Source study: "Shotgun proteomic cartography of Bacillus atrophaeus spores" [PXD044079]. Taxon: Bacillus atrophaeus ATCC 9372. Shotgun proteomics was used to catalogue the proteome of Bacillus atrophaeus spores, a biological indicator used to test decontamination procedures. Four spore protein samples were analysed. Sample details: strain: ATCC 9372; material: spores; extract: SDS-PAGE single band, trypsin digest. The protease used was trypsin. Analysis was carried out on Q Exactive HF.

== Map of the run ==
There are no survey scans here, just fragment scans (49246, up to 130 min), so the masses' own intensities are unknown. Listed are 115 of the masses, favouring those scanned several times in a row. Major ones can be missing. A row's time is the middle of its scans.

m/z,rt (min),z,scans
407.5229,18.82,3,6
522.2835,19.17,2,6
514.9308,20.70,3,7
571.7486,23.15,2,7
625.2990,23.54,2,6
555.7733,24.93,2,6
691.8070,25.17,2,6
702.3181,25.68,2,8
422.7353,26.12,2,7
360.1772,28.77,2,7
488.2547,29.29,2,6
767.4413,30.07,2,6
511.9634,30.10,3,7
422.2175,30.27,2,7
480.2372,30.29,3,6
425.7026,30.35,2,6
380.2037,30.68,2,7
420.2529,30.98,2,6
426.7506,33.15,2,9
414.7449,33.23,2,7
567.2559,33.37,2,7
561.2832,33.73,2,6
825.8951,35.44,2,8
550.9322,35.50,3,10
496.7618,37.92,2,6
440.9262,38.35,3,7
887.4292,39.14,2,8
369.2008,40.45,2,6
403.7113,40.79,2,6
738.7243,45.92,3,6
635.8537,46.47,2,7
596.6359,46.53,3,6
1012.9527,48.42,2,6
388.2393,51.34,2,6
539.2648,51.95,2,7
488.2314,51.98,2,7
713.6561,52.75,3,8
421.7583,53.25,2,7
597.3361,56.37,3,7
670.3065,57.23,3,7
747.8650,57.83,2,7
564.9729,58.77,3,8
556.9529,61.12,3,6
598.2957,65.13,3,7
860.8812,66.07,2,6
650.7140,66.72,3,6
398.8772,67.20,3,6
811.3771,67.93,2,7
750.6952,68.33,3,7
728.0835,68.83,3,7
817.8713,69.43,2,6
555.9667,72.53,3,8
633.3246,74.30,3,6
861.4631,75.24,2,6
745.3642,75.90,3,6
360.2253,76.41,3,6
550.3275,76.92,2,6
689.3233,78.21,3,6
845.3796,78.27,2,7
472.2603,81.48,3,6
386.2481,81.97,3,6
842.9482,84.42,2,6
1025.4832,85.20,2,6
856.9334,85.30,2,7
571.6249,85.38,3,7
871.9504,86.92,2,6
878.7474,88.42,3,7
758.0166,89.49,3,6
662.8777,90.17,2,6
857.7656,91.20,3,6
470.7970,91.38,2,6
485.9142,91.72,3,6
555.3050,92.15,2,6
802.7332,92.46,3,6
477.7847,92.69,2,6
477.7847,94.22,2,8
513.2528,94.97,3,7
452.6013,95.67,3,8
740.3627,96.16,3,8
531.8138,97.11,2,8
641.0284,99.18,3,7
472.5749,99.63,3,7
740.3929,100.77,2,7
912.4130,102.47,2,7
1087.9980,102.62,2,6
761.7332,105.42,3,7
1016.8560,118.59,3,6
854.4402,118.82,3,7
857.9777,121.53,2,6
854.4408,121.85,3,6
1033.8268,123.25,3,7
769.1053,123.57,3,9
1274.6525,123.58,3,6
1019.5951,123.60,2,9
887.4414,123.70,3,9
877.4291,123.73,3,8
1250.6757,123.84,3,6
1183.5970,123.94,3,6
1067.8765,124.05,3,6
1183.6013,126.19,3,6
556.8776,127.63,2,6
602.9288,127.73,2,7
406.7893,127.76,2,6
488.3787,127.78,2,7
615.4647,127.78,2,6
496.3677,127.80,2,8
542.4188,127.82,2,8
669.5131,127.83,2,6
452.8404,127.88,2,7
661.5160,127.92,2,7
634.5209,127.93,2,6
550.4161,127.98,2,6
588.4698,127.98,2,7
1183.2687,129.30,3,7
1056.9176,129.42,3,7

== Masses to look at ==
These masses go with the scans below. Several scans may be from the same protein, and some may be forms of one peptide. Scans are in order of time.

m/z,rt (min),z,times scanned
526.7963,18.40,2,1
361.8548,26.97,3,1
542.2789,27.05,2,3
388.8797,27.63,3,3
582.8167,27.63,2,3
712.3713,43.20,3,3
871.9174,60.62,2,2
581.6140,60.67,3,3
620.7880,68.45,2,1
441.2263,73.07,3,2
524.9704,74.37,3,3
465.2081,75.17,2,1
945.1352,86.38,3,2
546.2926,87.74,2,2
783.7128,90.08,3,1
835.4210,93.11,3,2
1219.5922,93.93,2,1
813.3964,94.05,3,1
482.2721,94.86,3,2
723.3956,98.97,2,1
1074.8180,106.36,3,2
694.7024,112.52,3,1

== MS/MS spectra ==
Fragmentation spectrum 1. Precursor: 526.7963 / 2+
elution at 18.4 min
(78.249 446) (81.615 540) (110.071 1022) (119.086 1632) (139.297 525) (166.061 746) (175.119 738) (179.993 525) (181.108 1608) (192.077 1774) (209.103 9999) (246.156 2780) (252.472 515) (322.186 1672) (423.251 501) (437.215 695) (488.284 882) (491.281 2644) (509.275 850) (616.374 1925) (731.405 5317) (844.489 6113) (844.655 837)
Candidate: AHIDKLEAR
Probability correct: 0.99
Other possibilities: none close
From: Response regulator aspartate phosphatase (BATR1942_09930, A0ABN3ZBF2)
Fragment ions:
b2: 209.103
y7: 844.489
y6: 731.405
y2: 246.156
y8^2+: 491.281
y5: 616.374
b3: 322.186
a2: 181.108
H immonium: 110.071
y4: 488.284
y1: 175.119
b4: 437.215

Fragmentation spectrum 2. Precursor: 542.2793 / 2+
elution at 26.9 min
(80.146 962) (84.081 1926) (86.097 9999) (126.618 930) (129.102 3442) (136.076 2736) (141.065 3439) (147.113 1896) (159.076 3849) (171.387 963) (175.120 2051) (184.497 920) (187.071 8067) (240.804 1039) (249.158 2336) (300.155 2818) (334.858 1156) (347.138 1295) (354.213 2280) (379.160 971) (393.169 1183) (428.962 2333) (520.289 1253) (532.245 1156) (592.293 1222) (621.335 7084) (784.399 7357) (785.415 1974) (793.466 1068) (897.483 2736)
Candidate: GELYTNMKK
Probability correct: 0.99
Other possibilities: none close
From: Foldase protein PrsA (prsA, A0ABM5LUI5)
Fragment ions:
L/I immonium: 86.097
b2: 187.071
y6: 784.399
y5: 621.335
a2: 159.076
y1-H2O: 129.102
b3: 300.155
Y immonium: 136.076
y7: 897.483
K-NH3 immonium: 84.081
y1: 147.113
TNM internal: 347.138
y4: 520.289
YTN internal: 379.160

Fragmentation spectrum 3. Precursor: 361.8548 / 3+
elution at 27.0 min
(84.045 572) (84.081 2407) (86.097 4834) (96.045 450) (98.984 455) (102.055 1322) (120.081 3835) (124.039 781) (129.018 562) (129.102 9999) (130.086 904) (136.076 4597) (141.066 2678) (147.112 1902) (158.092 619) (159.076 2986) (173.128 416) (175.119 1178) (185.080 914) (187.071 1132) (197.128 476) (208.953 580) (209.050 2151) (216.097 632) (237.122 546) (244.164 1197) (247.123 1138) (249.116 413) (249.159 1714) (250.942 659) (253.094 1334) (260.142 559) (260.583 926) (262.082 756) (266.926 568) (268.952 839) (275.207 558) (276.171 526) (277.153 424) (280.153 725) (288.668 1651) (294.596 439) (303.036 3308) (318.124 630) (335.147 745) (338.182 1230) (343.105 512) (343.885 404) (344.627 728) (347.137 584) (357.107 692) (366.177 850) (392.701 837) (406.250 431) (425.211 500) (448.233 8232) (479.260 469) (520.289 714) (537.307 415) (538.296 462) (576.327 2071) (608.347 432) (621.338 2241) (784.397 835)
Same neutral mass as scan 2, at another charge and at about the same time. Recurring here: that scan's b2, y1, y4, y5 and y6.
Candidate: GELYTNMKK
Probability correct: 0.99
Other possibilities: none close
From: Foldase protein PrsA (prsA, A0ABM5LUI5)
Fragment ions:
y1-H2O: 129.102
L/I immonium: 86.097
Y immonium: 136.076
a2: 159.076
K-NH3 immonium: 84.081
y5: 621.338
y1: 147.112
E immonium: 102.055
b2: 187.071
y1-NH3: 130.086
y6^2+: 392.701
y6: 784.397
y4: 520.289
TNM internal: 347.137
E-H2O immonium: 84.045
y2: 275.207
y3: 406.250

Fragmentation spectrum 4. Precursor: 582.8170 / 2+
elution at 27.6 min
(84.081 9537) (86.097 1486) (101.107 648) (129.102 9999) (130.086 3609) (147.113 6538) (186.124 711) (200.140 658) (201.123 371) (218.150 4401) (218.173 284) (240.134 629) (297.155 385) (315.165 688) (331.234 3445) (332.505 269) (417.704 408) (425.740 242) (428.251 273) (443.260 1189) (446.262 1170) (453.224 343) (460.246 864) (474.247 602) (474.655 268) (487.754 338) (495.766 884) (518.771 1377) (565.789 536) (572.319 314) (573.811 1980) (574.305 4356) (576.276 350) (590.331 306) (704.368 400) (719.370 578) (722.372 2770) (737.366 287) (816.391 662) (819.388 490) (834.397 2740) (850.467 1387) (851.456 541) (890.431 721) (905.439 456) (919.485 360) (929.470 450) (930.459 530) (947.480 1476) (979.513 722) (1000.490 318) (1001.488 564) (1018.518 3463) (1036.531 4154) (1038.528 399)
Candidate: KGEKFEDLAK
Probability correct: 0.99
Other possibilities: none close
From: Foldase protein PrsA (prsA, A0ABM5LUI5)
Fragment ions:
y1-H2O: 129.102
K-NH3 immonium: 84.081
y1: 147.113
y2: 218.150
p-NH3^2+: 574.305
y9: 1036.531
y1-NH3: 130.086
b9: 1018.518
y3: 331.234
y6: 722.372
b7: 834.397
p-H2O^2+: 573.811
L/I immonium: 86.097
b8: 947.480
y7: 850.467
y9^2+: 518.771
b4: 443.260
y4: 446.262
y8: 979.513
b2: 186.124
b3: 315.165
b7-H2O: 816.391
y2-H2O: 200.140
a1: 101.107
b8^2+: 474.247
b6: 719.370
b9-NH3: 1001.488
b8-NH3: 930.459
b8-H2O: 929.470
b7^2+: 417.704
y6-H2O: 704.368
b3-H2O: 297.155
y2-NH3: 201.123
a8: 919.485
b5-H2O: 572.319
b5: 590.331
y4-H2O: 428.251
y7^2+: 425.740

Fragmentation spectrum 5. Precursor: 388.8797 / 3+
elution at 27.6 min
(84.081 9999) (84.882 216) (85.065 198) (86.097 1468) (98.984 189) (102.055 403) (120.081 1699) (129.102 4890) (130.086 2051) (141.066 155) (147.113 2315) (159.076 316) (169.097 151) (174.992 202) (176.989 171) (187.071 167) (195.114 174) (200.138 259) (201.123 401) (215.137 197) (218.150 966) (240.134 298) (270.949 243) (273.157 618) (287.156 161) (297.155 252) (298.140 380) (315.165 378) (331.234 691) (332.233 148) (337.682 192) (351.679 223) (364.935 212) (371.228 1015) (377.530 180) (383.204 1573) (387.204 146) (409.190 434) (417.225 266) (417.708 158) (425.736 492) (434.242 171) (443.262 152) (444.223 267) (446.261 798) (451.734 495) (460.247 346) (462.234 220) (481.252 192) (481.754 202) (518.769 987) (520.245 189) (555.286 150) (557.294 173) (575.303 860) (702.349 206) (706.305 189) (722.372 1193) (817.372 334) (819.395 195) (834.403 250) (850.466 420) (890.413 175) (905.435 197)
The same neutral mass as scan 4, in a different charge state and at about the same time. Recurring here: that scan's y1, y2, y3, y4, y6, y7, y7^2+ and y9^2+.
Candidate: KGEKFEDLAK
Probability correct: 0.99
Other possibilities: none close
From: Foldase protein PrsA (prsA, A0ABM5LUI5)
Fragment ions:
K-NH3 immonium: 84.081
y1-H2O: 129.102
y1: 147.113
y1-NH3: 130.086
F immonium: 120.081
p-NH3^3+: 383.204
L/I immonium: 86.097
y6: 722.372
y9^2+: 518.769
y2: 218.150
y5: 575.303
y4: 446.261
y3: 331.234
y7^2+: 425.736
b7-NH3^2+: 409.190
y7: 850.466
E immonium: 102.055
y2-NH3: 201.123
b3-NH3: 298.140
b3: 315.165
b7-NH3: 817.372
GE-CO internal: 159.076
y7-NH3^2+: 417.225
y2-H2O: 200.138
b3-H2O: 297.155
b7: 834.403
b6-NH3^2+: 351.679
GEKF internal: 462.234
b6-NH3: 702.349
y8-H2O^2+ iso1: 481.754
y8-H2O^2+: 481.252
y5-H2O: 557.294
GE internal: 187.071
b5-NH3^2+: 287.156
b4: 443.262
b2-NH3: 169.097

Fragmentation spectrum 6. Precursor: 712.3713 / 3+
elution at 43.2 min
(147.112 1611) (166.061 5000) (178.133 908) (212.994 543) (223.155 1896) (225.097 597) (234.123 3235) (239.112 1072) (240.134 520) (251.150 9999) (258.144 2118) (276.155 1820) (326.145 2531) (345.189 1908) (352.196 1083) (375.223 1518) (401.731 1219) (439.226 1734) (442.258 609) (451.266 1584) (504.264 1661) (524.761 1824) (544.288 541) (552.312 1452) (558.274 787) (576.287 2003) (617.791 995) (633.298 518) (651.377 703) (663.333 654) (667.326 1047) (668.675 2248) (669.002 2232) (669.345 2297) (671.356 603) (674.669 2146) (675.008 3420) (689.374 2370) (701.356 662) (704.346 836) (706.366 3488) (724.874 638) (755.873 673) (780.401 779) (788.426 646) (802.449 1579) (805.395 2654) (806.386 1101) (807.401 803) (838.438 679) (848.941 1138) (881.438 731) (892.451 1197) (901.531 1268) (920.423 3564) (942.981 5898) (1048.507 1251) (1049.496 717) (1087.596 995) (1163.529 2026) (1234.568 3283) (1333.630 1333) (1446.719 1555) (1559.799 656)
Candidate: IHTSHILVADKDTAEEVEK
Probability correct: 0.99
Other possibilities: none close
From: Foldase protein PrsA (prsA, A0ABM5LUI5)
Fragment ions:
b2: 251.150
y17^2+: 942.981
y8: 920.423
p-H2O^3+: 706.366
y18^3+ iso1: 675.008
y11: 1234.568
y7: 805.395
HTS internal: 326.145
b6: 689.374
y18^3+: 674.669
y2-H2O: 258.144
y10: 1163.529
b5: 576.287
b6^2+: 345.189
a2: 223.155
y9^2+: 524.761
y2: 276.155
b4: 439.226
y4: 504.264
y1: 147.112
b8^2+: 451.266
b7: 802.449
y13: 1446.719
y3: 375.223
y12: 1333.630
b8: 901.531
y9: 1048.507
b7^2+: 401.731
y16^2+: 892.451
y15^2+: 848.941
b3: 352.196
HT internal: 239.112
y12^2+: 667.326
b10: 1087.596
y11^2+: 617.791
y6: 704.346
b5-H2O: 558.274
y14^2+: 780.401
y14: 1559.799
b8-H2O^2+: 442.258
b6-H2O: 671.356
SH internal: 225.097
b10^2+: 544.288
y5: 633.298

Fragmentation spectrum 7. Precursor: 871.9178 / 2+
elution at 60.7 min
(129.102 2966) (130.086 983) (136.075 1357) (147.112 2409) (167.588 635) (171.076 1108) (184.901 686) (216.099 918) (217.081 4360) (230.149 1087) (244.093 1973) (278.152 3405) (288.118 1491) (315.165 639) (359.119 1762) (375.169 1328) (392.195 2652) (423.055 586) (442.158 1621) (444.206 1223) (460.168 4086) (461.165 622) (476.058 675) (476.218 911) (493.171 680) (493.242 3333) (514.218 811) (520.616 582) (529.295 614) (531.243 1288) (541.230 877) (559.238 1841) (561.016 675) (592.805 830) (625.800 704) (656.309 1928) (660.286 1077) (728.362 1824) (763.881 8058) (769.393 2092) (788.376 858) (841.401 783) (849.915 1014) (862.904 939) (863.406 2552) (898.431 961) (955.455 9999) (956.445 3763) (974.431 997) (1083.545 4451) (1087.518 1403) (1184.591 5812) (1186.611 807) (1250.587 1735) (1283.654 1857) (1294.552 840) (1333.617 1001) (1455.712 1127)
Candidate: TDAGDVTKGELYTNMK
Probability correct: 0.99
Other possibilities: none close
From: Foldase protein PrsA (prsA, A0ABM5LUI5)
Fragment ions:
y8: 955.455
y14^2+: 763.881
y10: 1184.591
y9: 1083.545
b2: 217.081
b5: 460.168
b10-H2O: 956.445
y2: 278.152
y4: 493.242
y1-H2O: 129.102
y3: 392.195
p-NH3^2+: 863.406
y1: 147.112
y6: 769.393
DAG internal: 244.093
y5: 656.309
y11: 1283.654
b6: 559.238
y13^2+: 728.362
DAGD internal: 359.119
b12: 1250.587
b5-H2O: 442.158
b3: 288.118
b11: 1087.518
Y immonium: 136.075
y3-NH3: 375.169
a6: 531.243
y13: 1455.712
TK internal: 230.149
b7: 660.286
b13-H2O: 1333.617
b10: 974.431
y1-NH3: 130.086
y7: 898.431
p-H2O^2+: 862.904
TN internal: 216.099
y4-NH3: 476.218
b6-H2O: 541.230
b8: 788.376
y10^2+: 592.805
b12^2+: 625.800
KGE internal: 315.165

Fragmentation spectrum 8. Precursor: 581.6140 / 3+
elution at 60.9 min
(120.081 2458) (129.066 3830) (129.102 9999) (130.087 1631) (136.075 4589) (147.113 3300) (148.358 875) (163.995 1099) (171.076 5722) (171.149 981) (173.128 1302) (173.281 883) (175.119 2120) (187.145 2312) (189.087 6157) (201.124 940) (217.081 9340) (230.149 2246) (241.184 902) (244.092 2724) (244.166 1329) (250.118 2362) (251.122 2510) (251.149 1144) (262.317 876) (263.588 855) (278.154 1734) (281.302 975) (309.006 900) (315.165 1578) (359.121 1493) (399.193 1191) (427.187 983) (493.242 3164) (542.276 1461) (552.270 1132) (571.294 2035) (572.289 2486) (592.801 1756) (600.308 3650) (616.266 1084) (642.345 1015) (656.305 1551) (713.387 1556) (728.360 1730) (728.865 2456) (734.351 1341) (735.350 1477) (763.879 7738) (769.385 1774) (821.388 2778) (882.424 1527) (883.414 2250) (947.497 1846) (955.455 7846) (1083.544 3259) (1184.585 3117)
Same neutral mass as scan 7, at another charge and at about the same time. Recurring here: that scan's y5, y6, y8, y9, y10, y10^2+, y13^2+ and y14^2+.
Candidate: TDAGDVTKGELYTNMK
Probability correct: 0.99
Other possibilities: none close
From: Foldase protein PrsA (prsA, A0ABM5LUI5)
Fragment ions:
y1-H2O: 129.102
b2: 217.081
y8: 955.455
y14^2+: 763.879
a2: 189.087
Y immonium: 136.075
AG internal: 129.066
y1: 147.113
y9: 1083.544
y4: 493.242
y10: 1184.585
y15^2+: 821.388
DAG internal: 244.092
y13^2+ iso1: 728.865
TK internal: 230.149
y6: 769.385
y10^2+: 592.801
y2: 278.154
y13^2+: 728.360
y1-NH3: 130.087
KGE internal: 315.165
y5: 656.305
DAGD internal: 359.121
y9^2+: 542.276
VT-CO internal: 173.128
y11^2+: 642.345
VT internal: 201.124

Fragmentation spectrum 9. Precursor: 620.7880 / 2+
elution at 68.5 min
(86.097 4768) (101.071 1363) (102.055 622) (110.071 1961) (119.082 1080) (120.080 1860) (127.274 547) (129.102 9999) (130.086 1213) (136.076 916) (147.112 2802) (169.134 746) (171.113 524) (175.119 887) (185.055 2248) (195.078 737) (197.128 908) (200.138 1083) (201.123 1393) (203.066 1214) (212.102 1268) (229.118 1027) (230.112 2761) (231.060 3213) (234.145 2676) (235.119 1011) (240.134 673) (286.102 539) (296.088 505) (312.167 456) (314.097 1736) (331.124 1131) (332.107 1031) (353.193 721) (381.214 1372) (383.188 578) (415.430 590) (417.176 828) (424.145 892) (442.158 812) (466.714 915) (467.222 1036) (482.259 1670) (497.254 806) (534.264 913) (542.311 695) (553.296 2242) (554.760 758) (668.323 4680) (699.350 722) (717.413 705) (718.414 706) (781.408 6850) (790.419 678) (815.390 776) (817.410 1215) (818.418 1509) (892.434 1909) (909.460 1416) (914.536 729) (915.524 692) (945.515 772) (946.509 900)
Candidate: DDTQLDATFSK
Probability correct: 0.99
Other possibilities: none close
From: Foldase protein PrsA (prsA, A0ABM5LUI5)
Fragment ions:
y1-H2O: 129.102
y7: 781.408
L/I immonium: 86.097
y6: 668.323
b2: 231.060
y1: 147.112
TQ internal: 230.112
y2: 234.145
y5: 553.296
y8-NH3: 892.434
F immonium: 120.080
b3-H2O: 314.097
y4: 482.259
y8: 909.460
LD-CO internal: 201.123
y3: 381.214
Q immonium: 101.071
TQ-H2O internal: 212.102
a2: 203.066
y1-NH3: 130.086
b3: 332.107
LD internal: 229.118
b4-H2O: 442.158
y10-NH3^2+: 554.760

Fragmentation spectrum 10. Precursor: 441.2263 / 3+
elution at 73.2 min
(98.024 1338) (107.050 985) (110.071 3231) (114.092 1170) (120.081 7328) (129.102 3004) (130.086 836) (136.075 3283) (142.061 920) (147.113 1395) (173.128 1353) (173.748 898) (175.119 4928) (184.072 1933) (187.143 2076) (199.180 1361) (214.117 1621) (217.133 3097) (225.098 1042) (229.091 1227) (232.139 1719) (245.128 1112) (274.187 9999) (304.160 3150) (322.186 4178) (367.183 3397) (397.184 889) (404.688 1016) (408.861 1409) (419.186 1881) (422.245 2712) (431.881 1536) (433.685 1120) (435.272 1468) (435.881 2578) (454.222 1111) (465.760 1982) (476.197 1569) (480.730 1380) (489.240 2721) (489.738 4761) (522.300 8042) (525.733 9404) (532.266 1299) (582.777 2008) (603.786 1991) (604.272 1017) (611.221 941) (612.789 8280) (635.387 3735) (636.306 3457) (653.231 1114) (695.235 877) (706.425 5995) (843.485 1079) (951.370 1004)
Candidate: NNYSHALSLFR
Probability correct: 0.99
Other possibilities: none close
From: Response regulator aspartate phosphatase (BATR1942_09930, A0ABN3ZBF2)
Fragment ions:
y4: 522.300
F immonium: 120.081
y6: 706.425
y1: 175.119
y2: 322.186
y5: 635.387
Y immonium: 136.075
H immonium: 110.071
y7^2+: 422.245
y8^2+: 465.760
y3: 435.272
b2: 229.091
y7: 843.485

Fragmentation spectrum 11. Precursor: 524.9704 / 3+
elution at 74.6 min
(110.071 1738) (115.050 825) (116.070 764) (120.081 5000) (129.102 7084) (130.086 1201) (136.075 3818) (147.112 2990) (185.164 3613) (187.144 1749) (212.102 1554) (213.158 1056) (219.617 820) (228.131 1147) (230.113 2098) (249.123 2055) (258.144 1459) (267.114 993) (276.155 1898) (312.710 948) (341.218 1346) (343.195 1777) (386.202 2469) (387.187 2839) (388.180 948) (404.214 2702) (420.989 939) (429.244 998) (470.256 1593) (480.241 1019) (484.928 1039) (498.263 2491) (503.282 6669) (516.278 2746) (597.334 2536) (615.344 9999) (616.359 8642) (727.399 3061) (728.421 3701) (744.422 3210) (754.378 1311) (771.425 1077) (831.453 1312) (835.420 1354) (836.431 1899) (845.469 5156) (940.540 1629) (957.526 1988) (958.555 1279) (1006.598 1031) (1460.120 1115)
Candidate: KTAGASVLTQLVQEK
Probability correct: 0.99
Other possibilities: none close
From: Foldase protein PrsA (prsA, A0ABM5LUI5)
Fragment ions:
b7: 615.344
y5: 616.359
y1-H2O: 129.102
y4: 503.282
y7: 845.469
b8: 728.421
VL-CO internal: 185.164
y6: 744.422
y6-NH3: 727.399
y1: 147.112
y3-NH3: 387.187
b6: 516.278
y3: 404.214
b7-H2O: 597.334
b6-H2O: 498.263
y3-H2O: 386.202
TQ internal: 230.113
b10: 957.526
y2: 276.155
LTQ internal: 343.195
y8-H2O: 940.540
LVQE internal: 470.256
TQ-H2O internal: 212.102
y2-H2O: 258.144
QLV internal: 341.218
y8: 958.555
y1-NH3: 130.086
VQ internal: 228.131
VL internal: 213.158
b5: 429.244

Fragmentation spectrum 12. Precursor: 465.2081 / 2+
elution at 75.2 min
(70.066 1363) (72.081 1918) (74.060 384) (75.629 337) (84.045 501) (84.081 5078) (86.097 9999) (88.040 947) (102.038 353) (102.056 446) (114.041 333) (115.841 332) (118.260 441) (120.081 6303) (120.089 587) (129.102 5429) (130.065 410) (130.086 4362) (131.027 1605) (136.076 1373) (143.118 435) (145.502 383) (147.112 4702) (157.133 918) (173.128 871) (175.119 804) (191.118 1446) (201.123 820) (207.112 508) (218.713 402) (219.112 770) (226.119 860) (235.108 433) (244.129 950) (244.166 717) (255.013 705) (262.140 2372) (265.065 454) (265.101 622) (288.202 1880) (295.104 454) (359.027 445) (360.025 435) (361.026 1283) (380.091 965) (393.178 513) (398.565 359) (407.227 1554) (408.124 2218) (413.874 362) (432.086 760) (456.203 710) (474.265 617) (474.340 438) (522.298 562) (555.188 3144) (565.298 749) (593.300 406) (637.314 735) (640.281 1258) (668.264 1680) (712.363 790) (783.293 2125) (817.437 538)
Candidate: M[Oxidation]MEFLDK
Probability correct: 0.80
Other possibilities: MM[Oxidation]EFLDK - 0.10
Positional isomers that this scan does not fully resolve.
From: Uncharacterized protein (BATR1942_01680, A0ABN3Z5S0)
Fragment ions (first sequence):
L/I immonium: 86.097
F immonium: 120.081
y1-H2O: 129.102
K-NH3 immonium: 84.081
y1: 147.112
y1-NH3: 130.086
b4: 555.188
y2: 262.140
b3: 408.124
b6: 783.293
y2-H2O: 244.129
D immonium: 88.040
p-H2O^2+: 456.203
y4: 522.298
E-H2O immonium: 84.045
E immonium: 102.056

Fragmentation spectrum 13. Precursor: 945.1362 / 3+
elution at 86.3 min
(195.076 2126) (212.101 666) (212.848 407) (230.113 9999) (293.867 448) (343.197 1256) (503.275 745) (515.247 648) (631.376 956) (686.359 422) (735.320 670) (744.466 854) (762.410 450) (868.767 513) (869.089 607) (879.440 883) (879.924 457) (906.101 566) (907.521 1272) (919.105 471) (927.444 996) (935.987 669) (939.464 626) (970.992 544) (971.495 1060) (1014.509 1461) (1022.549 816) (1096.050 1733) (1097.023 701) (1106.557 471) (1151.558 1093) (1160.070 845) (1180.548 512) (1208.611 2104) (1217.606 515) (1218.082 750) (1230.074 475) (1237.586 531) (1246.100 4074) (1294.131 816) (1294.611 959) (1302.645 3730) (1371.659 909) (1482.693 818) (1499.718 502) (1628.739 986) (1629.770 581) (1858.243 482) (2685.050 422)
Candidate: TQLGDQYSALKEQYGEDYLKEQVK
Probability correct: 0.99
Other possibilities: none close
From: Foldase protein PrsA (prsA, A0ABM5LUI5)
Fragment ions:
b2: 230.113
y21^2+: 1246.100
y22^2+: 1302.645
y10: 1208.611
y18^2+: 1096.050
y17^2+: 1014.509
y7: 907.521
b3: 343.197
y19-NH3^2+: 1151.558
y16^2+ iso1: 971.495
b22^2+: 1294.611
y5: 631.376
y11: 1371.659
y6: 744.466
y19^2+: 1160.070
y12-NH3: 1482.693
y8: 1022.549
y22-NH3^2+: 1294.131
y4: 503.275
b2-H2O: 212.101
b5: 515.247
p-NH3^3+: 939.464
y16^2+: 970.992
y21-NH3^2+: 1237.586
y20^2+: 1217.606
y22^3+: 868.767
y12: 1499.718

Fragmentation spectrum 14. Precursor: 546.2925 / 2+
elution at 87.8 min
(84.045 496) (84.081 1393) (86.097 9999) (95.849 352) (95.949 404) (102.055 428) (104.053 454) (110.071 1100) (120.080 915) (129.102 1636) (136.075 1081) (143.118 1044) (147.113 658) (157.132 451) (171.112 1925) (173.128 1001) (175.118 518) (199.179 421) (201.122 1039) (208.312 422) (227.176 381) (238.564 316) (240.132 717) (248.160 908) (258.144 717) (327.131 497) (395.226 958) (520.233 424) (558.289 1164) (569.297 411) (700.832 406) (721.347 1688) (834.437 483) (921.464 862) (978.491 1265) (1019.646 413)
Candidate: LGSLYYFTK
Probability correct: 0.99
Other possibilities: none close
From: Response regulator aspartate phosphatase (BATR1942_09930, A0ABN3ZBF2)
Fragment ions:
L/I immonium: 86.097
b2: 171.112
y5: 721.347
y1-H2O: 129.102
K-NH3 immonium: 84.081
y8: 978.491
y4: 558.289
Y immonium: 136.075
a2: 143.118
SL internal: 201.122
SL-CO internal: 173.128
y3: 395.226
F immonium: 120.080
y2: 248.160
y7: 921.464
b3-H2O: 240.132
b3: 258.144
y1: 147.113
YY internal: 327.131
y6: 834.437

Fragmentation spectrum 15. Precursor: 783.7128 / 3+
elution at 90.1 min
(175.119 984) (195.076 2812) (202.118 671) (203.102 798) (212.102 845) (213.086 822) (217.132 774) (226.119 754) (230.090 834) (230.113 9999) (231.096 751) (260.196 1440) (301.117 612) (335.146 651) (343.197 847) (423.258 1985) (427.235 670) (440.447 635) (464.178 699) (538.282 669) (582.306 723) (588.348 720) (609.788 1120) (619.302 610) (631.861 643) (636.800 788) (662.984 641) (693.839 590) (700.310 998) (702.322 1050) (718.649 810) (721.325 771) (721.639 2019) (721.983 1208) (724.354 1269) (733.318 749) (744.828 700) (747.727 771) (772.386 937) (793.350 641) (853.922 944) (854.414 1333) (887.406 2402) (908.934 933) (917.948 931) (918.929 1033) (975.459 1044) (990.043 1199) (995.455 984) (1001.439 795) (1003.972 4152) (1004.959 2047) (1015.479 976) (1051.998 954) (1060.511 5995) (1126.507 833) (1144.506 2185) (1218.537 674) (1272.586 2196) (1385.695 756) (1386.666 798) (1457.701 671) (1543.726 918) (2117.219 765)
Compared with scan 13, this peptide measures about 484.27 Da lighter. Shared peaks include that scan's b2 and b3. Shifted by that mass: scan 13's y6 to 260.196 (y2 here), y7 to 423.258 (y3 here), y8 to 538.282 (y4 here), y10 to 724.354 (y6 here), y11 to 887.406 (y7 here).
Candidate: TQLGDQYSALKEQYGEDYLK
Probability correct: 0.99
Other possibilities: none close
From: Foldase protein PrsA (prsA, A0ABM5LUI5)
Fragment ions:
b2: 230.113
y18^2+: 1060.511
y17^2+: 1003.972
y7: 887.406
y10: 1272.586
y9: 1144.506
y3: 423.258
y2: 260.196
y6: 724.354
y16^2+: 975.459
y17-NH3^2+: 995.455
y8: 1015.479
y18-NH3^2+: 1051.998
y14^2+: 853.922
y13^2+: 772.386
y15-H2O^2+: 908.934
y15^2+: 917.948
b3: 343.197
b2-H2O: 212.102
y9-H2O: 1126.507
b2-NH3: 213.086
y10^2+: 636.800
y11: 1385.695
GDQY internal: 464.178
a2: 202.118
y4: 538.282
GDQ internal: 301.117

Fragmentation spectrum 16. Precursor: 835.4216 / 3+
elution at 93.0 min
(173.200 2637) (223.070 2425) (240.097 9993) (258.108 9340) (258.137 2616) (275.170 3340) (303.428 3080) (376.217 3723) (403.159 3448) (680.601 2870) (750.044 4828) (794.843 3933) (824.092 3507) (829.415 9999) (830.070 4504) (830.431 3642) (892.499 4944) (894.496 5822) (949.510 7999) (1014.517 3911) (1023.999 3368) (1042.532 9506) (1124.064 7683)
Candidate: EQYGEDYLKEQVKYELLTQK
Probability correct: 0.90
Other possibilities: none close
From: Foldase protein PrsA (prsA, A0ABM5LUI5)
Fragment ions:
p-H2O^3+: 829.415
b2-H2O: 240.097
y17^2+: 1042.532
b2: 258.108
y15^2+: 949.510
y18^2+: 1124.064
y7: 894.496
y3: 376.217
b3-H2O: 403.159
y2: 275.170

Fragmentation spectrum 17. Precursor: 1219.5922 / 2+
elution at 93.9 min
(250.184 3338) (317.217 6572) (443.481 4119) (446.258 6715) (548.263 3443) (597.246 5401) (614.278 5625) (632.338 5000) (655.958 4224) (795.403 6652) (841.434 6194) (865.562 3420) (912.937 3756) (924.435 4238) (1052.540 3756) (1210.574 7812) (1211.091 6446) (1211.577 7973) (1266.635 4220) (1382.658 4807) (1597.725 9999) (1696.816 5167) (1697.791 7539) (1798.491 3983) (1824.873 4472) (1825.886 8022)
Candidate: AAEDNIKVTDDDVKEYWEGLK
Probability correct: 0.99
Other possibilities: none close
From: Foldase protein PrsA (prsA, A0ABM5LUI5)
Fragment ions:
y13: 1597.725
y15 iso1: 1825.886
p-H2O^2+: 1210.574
y4: 446.258
y6: 795.403
y3: 317.217
p-NH3^2+: 1211.091
b8: 841.434
b6: 614.278
b6-NH3: 597.246
y14: 1696.816
y5: 632.338
y15: 1824.873
y7: 924.435
y10: 1266.635
y15^2+: 912.937
y8: 1052.540

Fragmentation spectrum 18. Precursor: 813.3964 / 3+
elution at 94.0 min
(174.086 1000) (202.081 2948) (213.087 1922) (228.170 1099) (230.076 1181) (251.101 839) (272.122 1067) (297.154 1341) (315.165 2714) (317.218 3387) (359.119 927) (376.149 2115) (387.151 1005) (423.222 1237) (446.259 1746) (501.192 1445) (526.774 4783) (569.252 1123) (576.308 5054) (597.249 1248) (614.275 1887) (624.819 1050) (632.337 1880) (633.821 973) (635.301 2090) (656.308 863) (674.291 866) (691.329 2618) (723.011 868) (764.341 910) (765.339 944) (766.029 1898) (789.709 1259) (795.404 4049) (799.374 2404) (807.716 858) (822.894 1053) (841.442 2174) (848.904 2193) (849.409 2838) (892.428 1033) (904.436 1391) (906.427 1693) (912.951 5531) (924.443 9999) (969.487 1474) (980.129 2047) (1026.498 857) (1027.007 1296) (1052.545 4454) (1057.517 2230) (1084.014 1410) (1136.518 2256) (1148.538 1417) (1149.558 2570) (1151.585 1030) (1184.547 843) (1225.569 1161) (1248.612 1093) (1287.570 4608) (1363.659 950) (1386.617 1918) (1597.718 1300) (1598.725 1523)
The same neutral mass as scan 17, at another charge and at about the same time. Shared peaks include that scan's y3, y4, y5, y6, y7, y8, y13 and y15^2+.
Candidate: AAEDNIKVTDDDVKEYWEGLK
Probability correct: 0.99
Other possibilities: none close
From: Foldase protein PrsA (prsA, A0ABM5LUI5)
Fragment ions:
y7: 924.443
y15^2+: 912.951
y9^2+: 576.308
y8^2+: 526.774
b12: 1287.570
y8: 1052.545
y6: 795.404
y3: 317.218
DN-CO internal: 202.081
y14^2+ iso1: 849.409
y11^2+: 691.329
y13^2+: 799.374
b10: 1057.517
y14^2+: 848.904
b8: 841.442
b13: 1386.617
y19^3+: 766.029
b6: 614.275
y5: 632.337
y4: 446.259
y7-H2O: 906.427
y13 iso1: 1598.725
y16^2+: 969.487
b5: 501.192
y19^2+: 1148.538
y18^2+: 1084.014
y15-NH3^2+: 904.436
y13: 1597.718
y17^2+ iso1: 1027.007
y20^3+: 789.709
b6-NH3: 597.249
DN internal: 230.076
KV internal: 228.170
y10-H2O: 1248.612
b3: 272.122
y10-H2O^2+: 624.819
b4: 387.151
y10^2+: 633.821
y11-H2O: 1363.659
EDN internal: 359.119
p-NH3^3+: 807.716
y17^2+: 1026.498

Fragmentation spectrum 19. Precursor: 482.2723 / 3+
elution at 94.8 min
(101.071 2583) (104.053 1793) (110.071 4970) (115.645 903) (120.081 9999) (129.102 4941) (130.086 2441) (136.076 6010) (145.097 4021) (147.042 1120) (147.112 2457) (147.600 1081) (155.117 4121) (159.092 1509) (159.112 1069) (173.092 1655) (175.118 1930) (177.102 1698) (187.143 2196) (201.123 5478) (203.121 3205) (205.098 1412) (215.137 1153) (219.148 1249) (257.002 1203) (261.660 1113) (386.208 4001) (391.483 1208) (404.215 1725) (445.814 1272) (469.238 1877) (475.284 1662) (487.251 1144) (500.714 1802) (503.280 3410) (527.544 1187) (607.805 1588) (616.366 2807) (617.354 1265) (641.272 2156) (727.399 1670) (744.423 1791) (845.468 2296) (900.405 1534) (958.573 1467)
Compared with scan 11, this peptide measures about 128.09 Da lighter. The peaks in common include scan 11's y1, y3, y4, y5, y6, y7 and y8. Moved by the same mass: scan 11's b7 to 487.251 (b6 here).
Candidate: TAGASVLTQLVQEK
Probability correct: 0.99
Other possibilities: none close
From: Foldase protein PrsA (prsA, A0ABM5LUI5)
Fragment ions:
y1-H2O: 129.102
a2: 145.097
y3-H2O: 386.208
y4: 503.280
y5: 616.366
Q immonium: 101.071
y1: 147.112
y1-NH3: 130.086
y7: 845.468
b6-H2O: 469.238
y6: 744.423
y3: 404.215
y6-NH3: 727.399
b2: 173.092
y8: 958.573
b6: 487.251

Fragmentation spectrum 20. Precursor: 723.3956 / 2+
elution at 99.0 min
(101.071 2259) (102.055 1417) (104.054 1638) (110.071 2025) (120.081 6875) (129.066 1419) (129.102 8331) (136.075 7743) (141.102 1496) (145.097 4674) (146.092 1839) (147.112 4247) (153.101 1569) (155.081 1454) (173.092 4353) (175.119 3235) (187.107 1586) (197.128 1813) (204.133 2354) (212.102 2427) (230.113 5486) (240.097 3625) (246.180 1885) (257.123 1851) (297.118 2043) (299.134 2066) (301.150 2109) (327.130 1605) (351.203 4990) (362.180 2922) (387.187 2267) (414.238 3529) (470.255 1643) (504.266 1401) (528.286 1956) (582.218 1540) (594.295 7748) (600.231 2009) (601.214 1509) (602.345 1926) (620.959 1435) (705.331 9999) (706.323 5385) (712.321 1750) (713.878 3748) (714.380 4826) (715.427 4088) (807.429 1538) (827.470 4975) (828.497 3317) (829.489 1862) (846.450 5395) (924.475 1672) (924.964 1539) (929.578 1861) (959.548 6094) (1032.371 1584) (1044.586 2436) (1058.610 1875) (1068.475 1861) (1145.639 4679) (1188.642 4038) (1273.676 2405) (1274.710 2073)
Against scan 19, the neutral mass is about 0.98 Da heavier. Shared peaks include scan 19's b2 and y1. Shifted by that mass: scan 19's y4 to 504.266, y7 to 846.450, y8 to 959.548.
Candidate: TAGASVLTQLVQ[Deamidated]EK
Probability correct: 0.90
Other possibilities: none close
From: Foldase protein PrsA (prsA, A0ABM5LUI5)
Fragment ions:
y1-H2O: 129.102
y8: 959.548
b3: 230.113
y7: 846.450
y10: 1145.639
a2: 145.097
b2: 173.092
y1: 147.112
b3-H2O: 212.102
y3-H2O: 387.187
Q immonium: 101.071
b4: 301.150
y9: 1058.610
b2-H2O: 155.081
E immonium: 102.055
y4: 504.266

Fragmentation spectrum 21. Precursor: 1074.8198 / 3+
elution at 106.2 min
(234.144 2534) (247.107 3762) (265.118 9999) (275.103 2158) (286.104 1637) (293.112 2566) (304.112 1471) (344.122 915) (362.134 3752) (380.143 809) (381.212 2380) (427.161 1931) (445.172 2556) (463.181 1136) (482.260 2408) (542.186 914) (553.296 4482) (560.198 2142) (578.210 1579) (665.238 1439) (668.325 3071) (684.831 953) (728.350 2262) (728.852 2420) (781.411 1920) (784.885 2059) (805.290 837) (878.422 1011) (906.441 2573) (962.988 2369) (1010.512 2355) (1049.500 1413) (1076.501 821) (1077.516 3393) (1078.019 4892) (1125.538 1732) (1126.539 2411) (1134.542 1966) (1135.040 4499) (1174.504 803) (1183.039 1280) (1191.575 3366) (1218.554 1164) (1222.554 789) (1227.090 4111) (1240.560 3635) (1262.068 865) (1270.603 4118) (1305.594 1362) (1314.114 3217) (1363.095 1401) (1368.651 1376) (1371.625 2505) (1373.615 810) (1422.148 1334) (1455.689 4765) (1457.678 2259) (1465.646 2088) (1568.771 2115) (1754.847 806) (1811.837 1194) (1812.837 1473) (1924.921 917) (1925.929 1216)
Relative to scan 9, the neutral mass is about 1981.88 Da heavier. Shared peaks include scan 9's y2, y3, y4, y5, y6 and y7.
Candidate: EYSTDSSANNGGDLGWISKDDTQLDATFSK
Probability correct: 0.99
Other possibilities: none close
From: Foldase protein PrsA (prsA, A0ABM5LUI5)
Fragment ions:
a2: 265.118
y20^2+ iso1: 1078.019
y13: 1455.689
y21^2+ iso1: 1135.040
y5: 553.296
y24^2+: 1270.603
y23^2+: 1227.090
b3-H2O: 362.134
y11: 1240.560
y20^2+: 1077.516
y22^2+: 1191.575
y25^2+: 1314.114
y6: 668.325
y16^2+: 906.441
b2: 293.112
y2: 234.144
y26^2+: 1371.625
y13^2+ iso1: 728.852
y10 iso1: 1126.539
y4: 482.260
y3: 381.212
y17^2+: 962.988
y9: 1010.512
y13^2+: 728.350
b2-H2O: 275.103
y14: 1568.771
y28^2+: 1465.646
y14^2+: 784.885
y21^2+: 1134.542
y7: 781.411
y10: 1125.538
STD-H2O internal: 286.104
b5-H2O: 578.210
STD internal: 304.112
b6-H2O: 665.238
y26-NH3^2+: 1363.095
y12: 1368.651
y25-NH3^2+: 1305.594
y27^2+: 1422.148
y22-NH3^2+: 1183.039
y23-NH3^2+: 1218.554
b4-H2O: 463.181
y12^2+: 684.831
NGGD internal: 344.122
y24-NH3^2+: 1262.068
b3: 380.143
y15: 1754.847
y11-H2O: 1222.554

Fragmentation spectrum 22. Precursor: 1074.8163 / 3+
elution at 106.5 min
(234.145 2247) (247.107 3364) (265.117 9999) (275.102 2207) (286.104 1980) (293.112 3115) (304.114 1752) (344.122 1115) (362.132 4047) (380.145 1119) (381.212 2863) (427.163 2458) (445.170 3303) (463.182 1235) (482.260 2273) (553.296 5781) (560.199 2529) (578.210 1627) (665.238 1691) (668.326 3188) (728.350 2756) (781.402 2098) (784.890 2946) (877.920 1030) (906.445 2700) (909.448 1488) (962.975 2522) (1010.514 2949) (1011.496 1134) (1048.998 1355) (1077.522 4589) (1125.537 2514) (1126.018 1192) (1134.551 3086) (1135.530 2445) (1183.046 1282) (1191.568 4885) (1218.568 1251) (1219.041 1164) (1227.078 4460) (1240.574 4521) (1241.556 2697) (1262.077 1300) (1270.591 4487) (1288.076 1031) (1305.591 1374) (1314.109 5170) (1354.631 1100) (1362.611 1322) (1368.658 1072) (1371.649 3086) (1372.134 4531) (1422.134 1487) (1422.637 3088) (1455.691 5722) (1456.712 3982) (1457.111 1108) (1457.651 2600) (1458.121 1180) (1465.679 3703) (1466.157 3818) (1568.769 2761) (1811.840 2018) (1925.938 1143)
Same precursor as scan 21 and at about the same time. Recurring here: scan 21's y17^2+, y20^2+, y21^2+, y22^2+, y23^2+, y24^2+, y25^2+ and y27^2+.
Candidate: EYSTDSSANNGGDLGWISKDDTQLDATFSK
Probability correct: 0.99
Other possibilities: none close
From: Foldase protein PrsA (prsA, A0ABM5LUI5)
Fragment ions:
a2: 265.117
y5: 553.296
y13: 1455.691
y25^2+: 1314.109
y22^2+: 1191.568
y20^2+: 1077.522
y11: 1240.574
y24^2+: 1270.591
y23^2+: 1227.078
b3-H2O: 362.132
y28^2+: 1465.679
y6: 668.326
b2: 293.112
y27^2+ iso1: 1422.637
y21^2+: 1134.551
y9: 1010.514
y14^2+: 784.890
y3: 381.212
y14: 1568.769
y13^2+: 728.350
y16^2+: 906.445
y17^2+: 962.975
y10: 1125.537
y4: 482.260
y2: 234.145
b2-H2O: 275.102
y7: 781.402
STD-H2O internal: 286.104
STD internal: 304.114
b6-H2O: 665.238
b5-H2O: 578.210
y27^2+: 1422.134
y25-NH3^2+: 1305.591
y19^2+: 1048.998
y26-H2O^2+: 1362.611
y24-NH3^2+: 1262.077
y22-NH3^2+: 1183.046
y23-NH3^2+: 1218.568
b4-H2O: 463.182
y21-NH3^2+: 1126.018
y18-H2O^2+: 1011.496
b3: 380.145
y12: 1368.658
y15^2+: 877.920

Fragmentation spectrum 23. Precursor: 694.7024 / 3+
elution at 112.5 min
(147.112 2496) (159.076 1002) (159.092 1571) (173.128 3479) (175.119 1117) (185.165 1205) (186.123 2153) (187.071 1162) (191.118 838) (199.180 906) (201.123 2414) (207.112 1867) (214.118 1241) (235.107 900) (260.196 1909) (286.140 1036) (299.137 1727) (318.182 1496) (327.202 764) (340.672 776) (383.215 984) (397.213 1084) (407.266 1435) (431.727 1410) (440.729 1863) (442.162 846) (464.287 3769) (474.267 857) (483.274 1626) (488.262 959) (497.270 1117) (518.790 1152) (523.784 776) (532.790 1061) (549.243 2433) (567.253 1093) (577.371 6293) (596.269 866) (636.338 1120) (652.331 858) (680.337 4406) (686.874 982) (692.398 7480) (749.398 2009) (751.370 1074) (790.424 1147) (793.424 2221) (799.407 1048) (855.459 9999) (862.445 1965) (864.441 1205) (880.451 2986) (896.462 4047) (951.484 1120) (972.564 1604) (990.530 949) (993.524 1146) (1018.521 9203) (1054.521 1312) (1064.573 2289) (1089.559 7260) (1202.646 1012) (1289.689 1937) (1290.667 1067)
Candidate: ADDKHLLSLAYYDLGFLK
Probability correct: 0.99
Other possibilities: none close
From: Response regulator aspartate phosphatase (BATR1942_09930, A0ABN3ZBF2)
Fragment ions:
y7: 855.459
y8: 1018.521
y6: 692.398
y9: 1089.559
y5: 577.371
b6: 680.337
y4: 464.287
LS-CO internal: 173.128
b8: 880.451
y1: 147.112
b5-H2O: 549.243
LS internal: 201.123
b10: 1064.573
b7: 793.424
b8-H2O: 862.445
y11: 1289.689
y2: 260.196
AY-CO internal: 207.112
b8^2+: 440.729
LGF internal: 318.182
y3: 407.266
b8-H2O^2+: 431.727
b2: 187.071
y11-H2O^2+: 636.338
b9^2+: 497.270
b5: 567.253
b7^2+: 397.213
b10^2+: 532.790
DLG internal: 286.140
y10: 1202.646
a2: 159.076
b9-H2O^2+: 488.262
AY internal: 235.107
YYD internal: 442.162
b10-H2O^2+: 523.784
b6^2+: 340.672

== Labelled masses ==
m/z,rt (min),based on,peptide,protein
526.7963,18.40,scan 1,AHIDKLEAR,Response regulator aspartate phosphatase (A0ABN3ZBF2)
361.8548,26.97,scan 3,GELYTNMKK,prsA
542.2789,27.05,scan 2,GELYTNMKK,prsA
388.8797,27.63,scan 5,KGEKFEDLAK,prsA
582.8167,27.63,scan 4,KGEKFEDLAK,prsA
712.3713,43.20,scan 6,IHTSHILVADKDTAEEVEK,prsA
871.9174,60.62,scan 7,TDAGDVTKGELYTNMK,prsA
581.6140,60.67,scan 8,TDAGDVTKGELYTNMK,prsA
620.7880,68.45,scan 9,DDTQLDATFSK,prsA
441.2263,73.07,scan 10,NNYSHALSLFR,Response regulator aspartate phosphatase (A0ABN3ZBF2)
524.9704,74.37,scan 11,KTAGASVLTQLVQEK,prsA
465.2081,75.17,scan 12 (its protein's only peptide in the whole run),M[Oxidation]MEFLDK (site uncertain),Uncharacterized protein (A0ABN3Z5S0) (rests on one peptide)
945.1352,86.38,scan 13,TQLGDQYSALKEQYGEDYLKEQVK,prsA
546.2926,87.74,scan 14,LGSLYYFTK,Response regulator aspartate phosphatase (A0ABN3ZBF2)
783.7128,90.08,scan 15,TQLGDQYSALKEQYGEDYLK,prsA
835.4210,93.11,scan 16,EQYGEDYLKEQVKYELLTQK,prsA
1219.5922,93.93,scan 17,AAEDNIKVTDDDVKEYWEGLK,prsA
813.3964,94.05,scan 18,AAEDNIKVTDDDVKEYWEGLK,prsA
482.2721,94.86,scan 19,TAGASVLTQLVQEK,prsA
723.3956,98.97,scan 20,TAGASVLTQLVQ[Deamidated]EK,prsA
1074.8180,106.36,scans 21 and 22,EYSTDSSANNGGDLGWISKDDTQLDATFSK,prsA
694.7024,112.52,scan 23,ADDKHLLSLAYYDLGFLK,Response regulator aspartate phosphatase (A0ABN3ZBF2)

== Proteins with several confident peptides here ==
- Scans 1, 10, 14 and 23: 4 peptides of Response regulator aspartate phosphatase (BATR1942_09930, A0ABN3ZBF2). These scans cover residues 101-111, 133-141, 201-218 and 310-318 of its 363 residues.
- Scans 2, 3, 4, 5, 6, 7, 8, 9, 11, 13, 15, 16, 17, 18, 19, 20, 21 and 22: 12 peptides of Foldase protein PrsA (prsA, A0ABM5LUI5). These scans cover residues 31-61, 83-134, 137-155 and 159-198 of its 284 residues.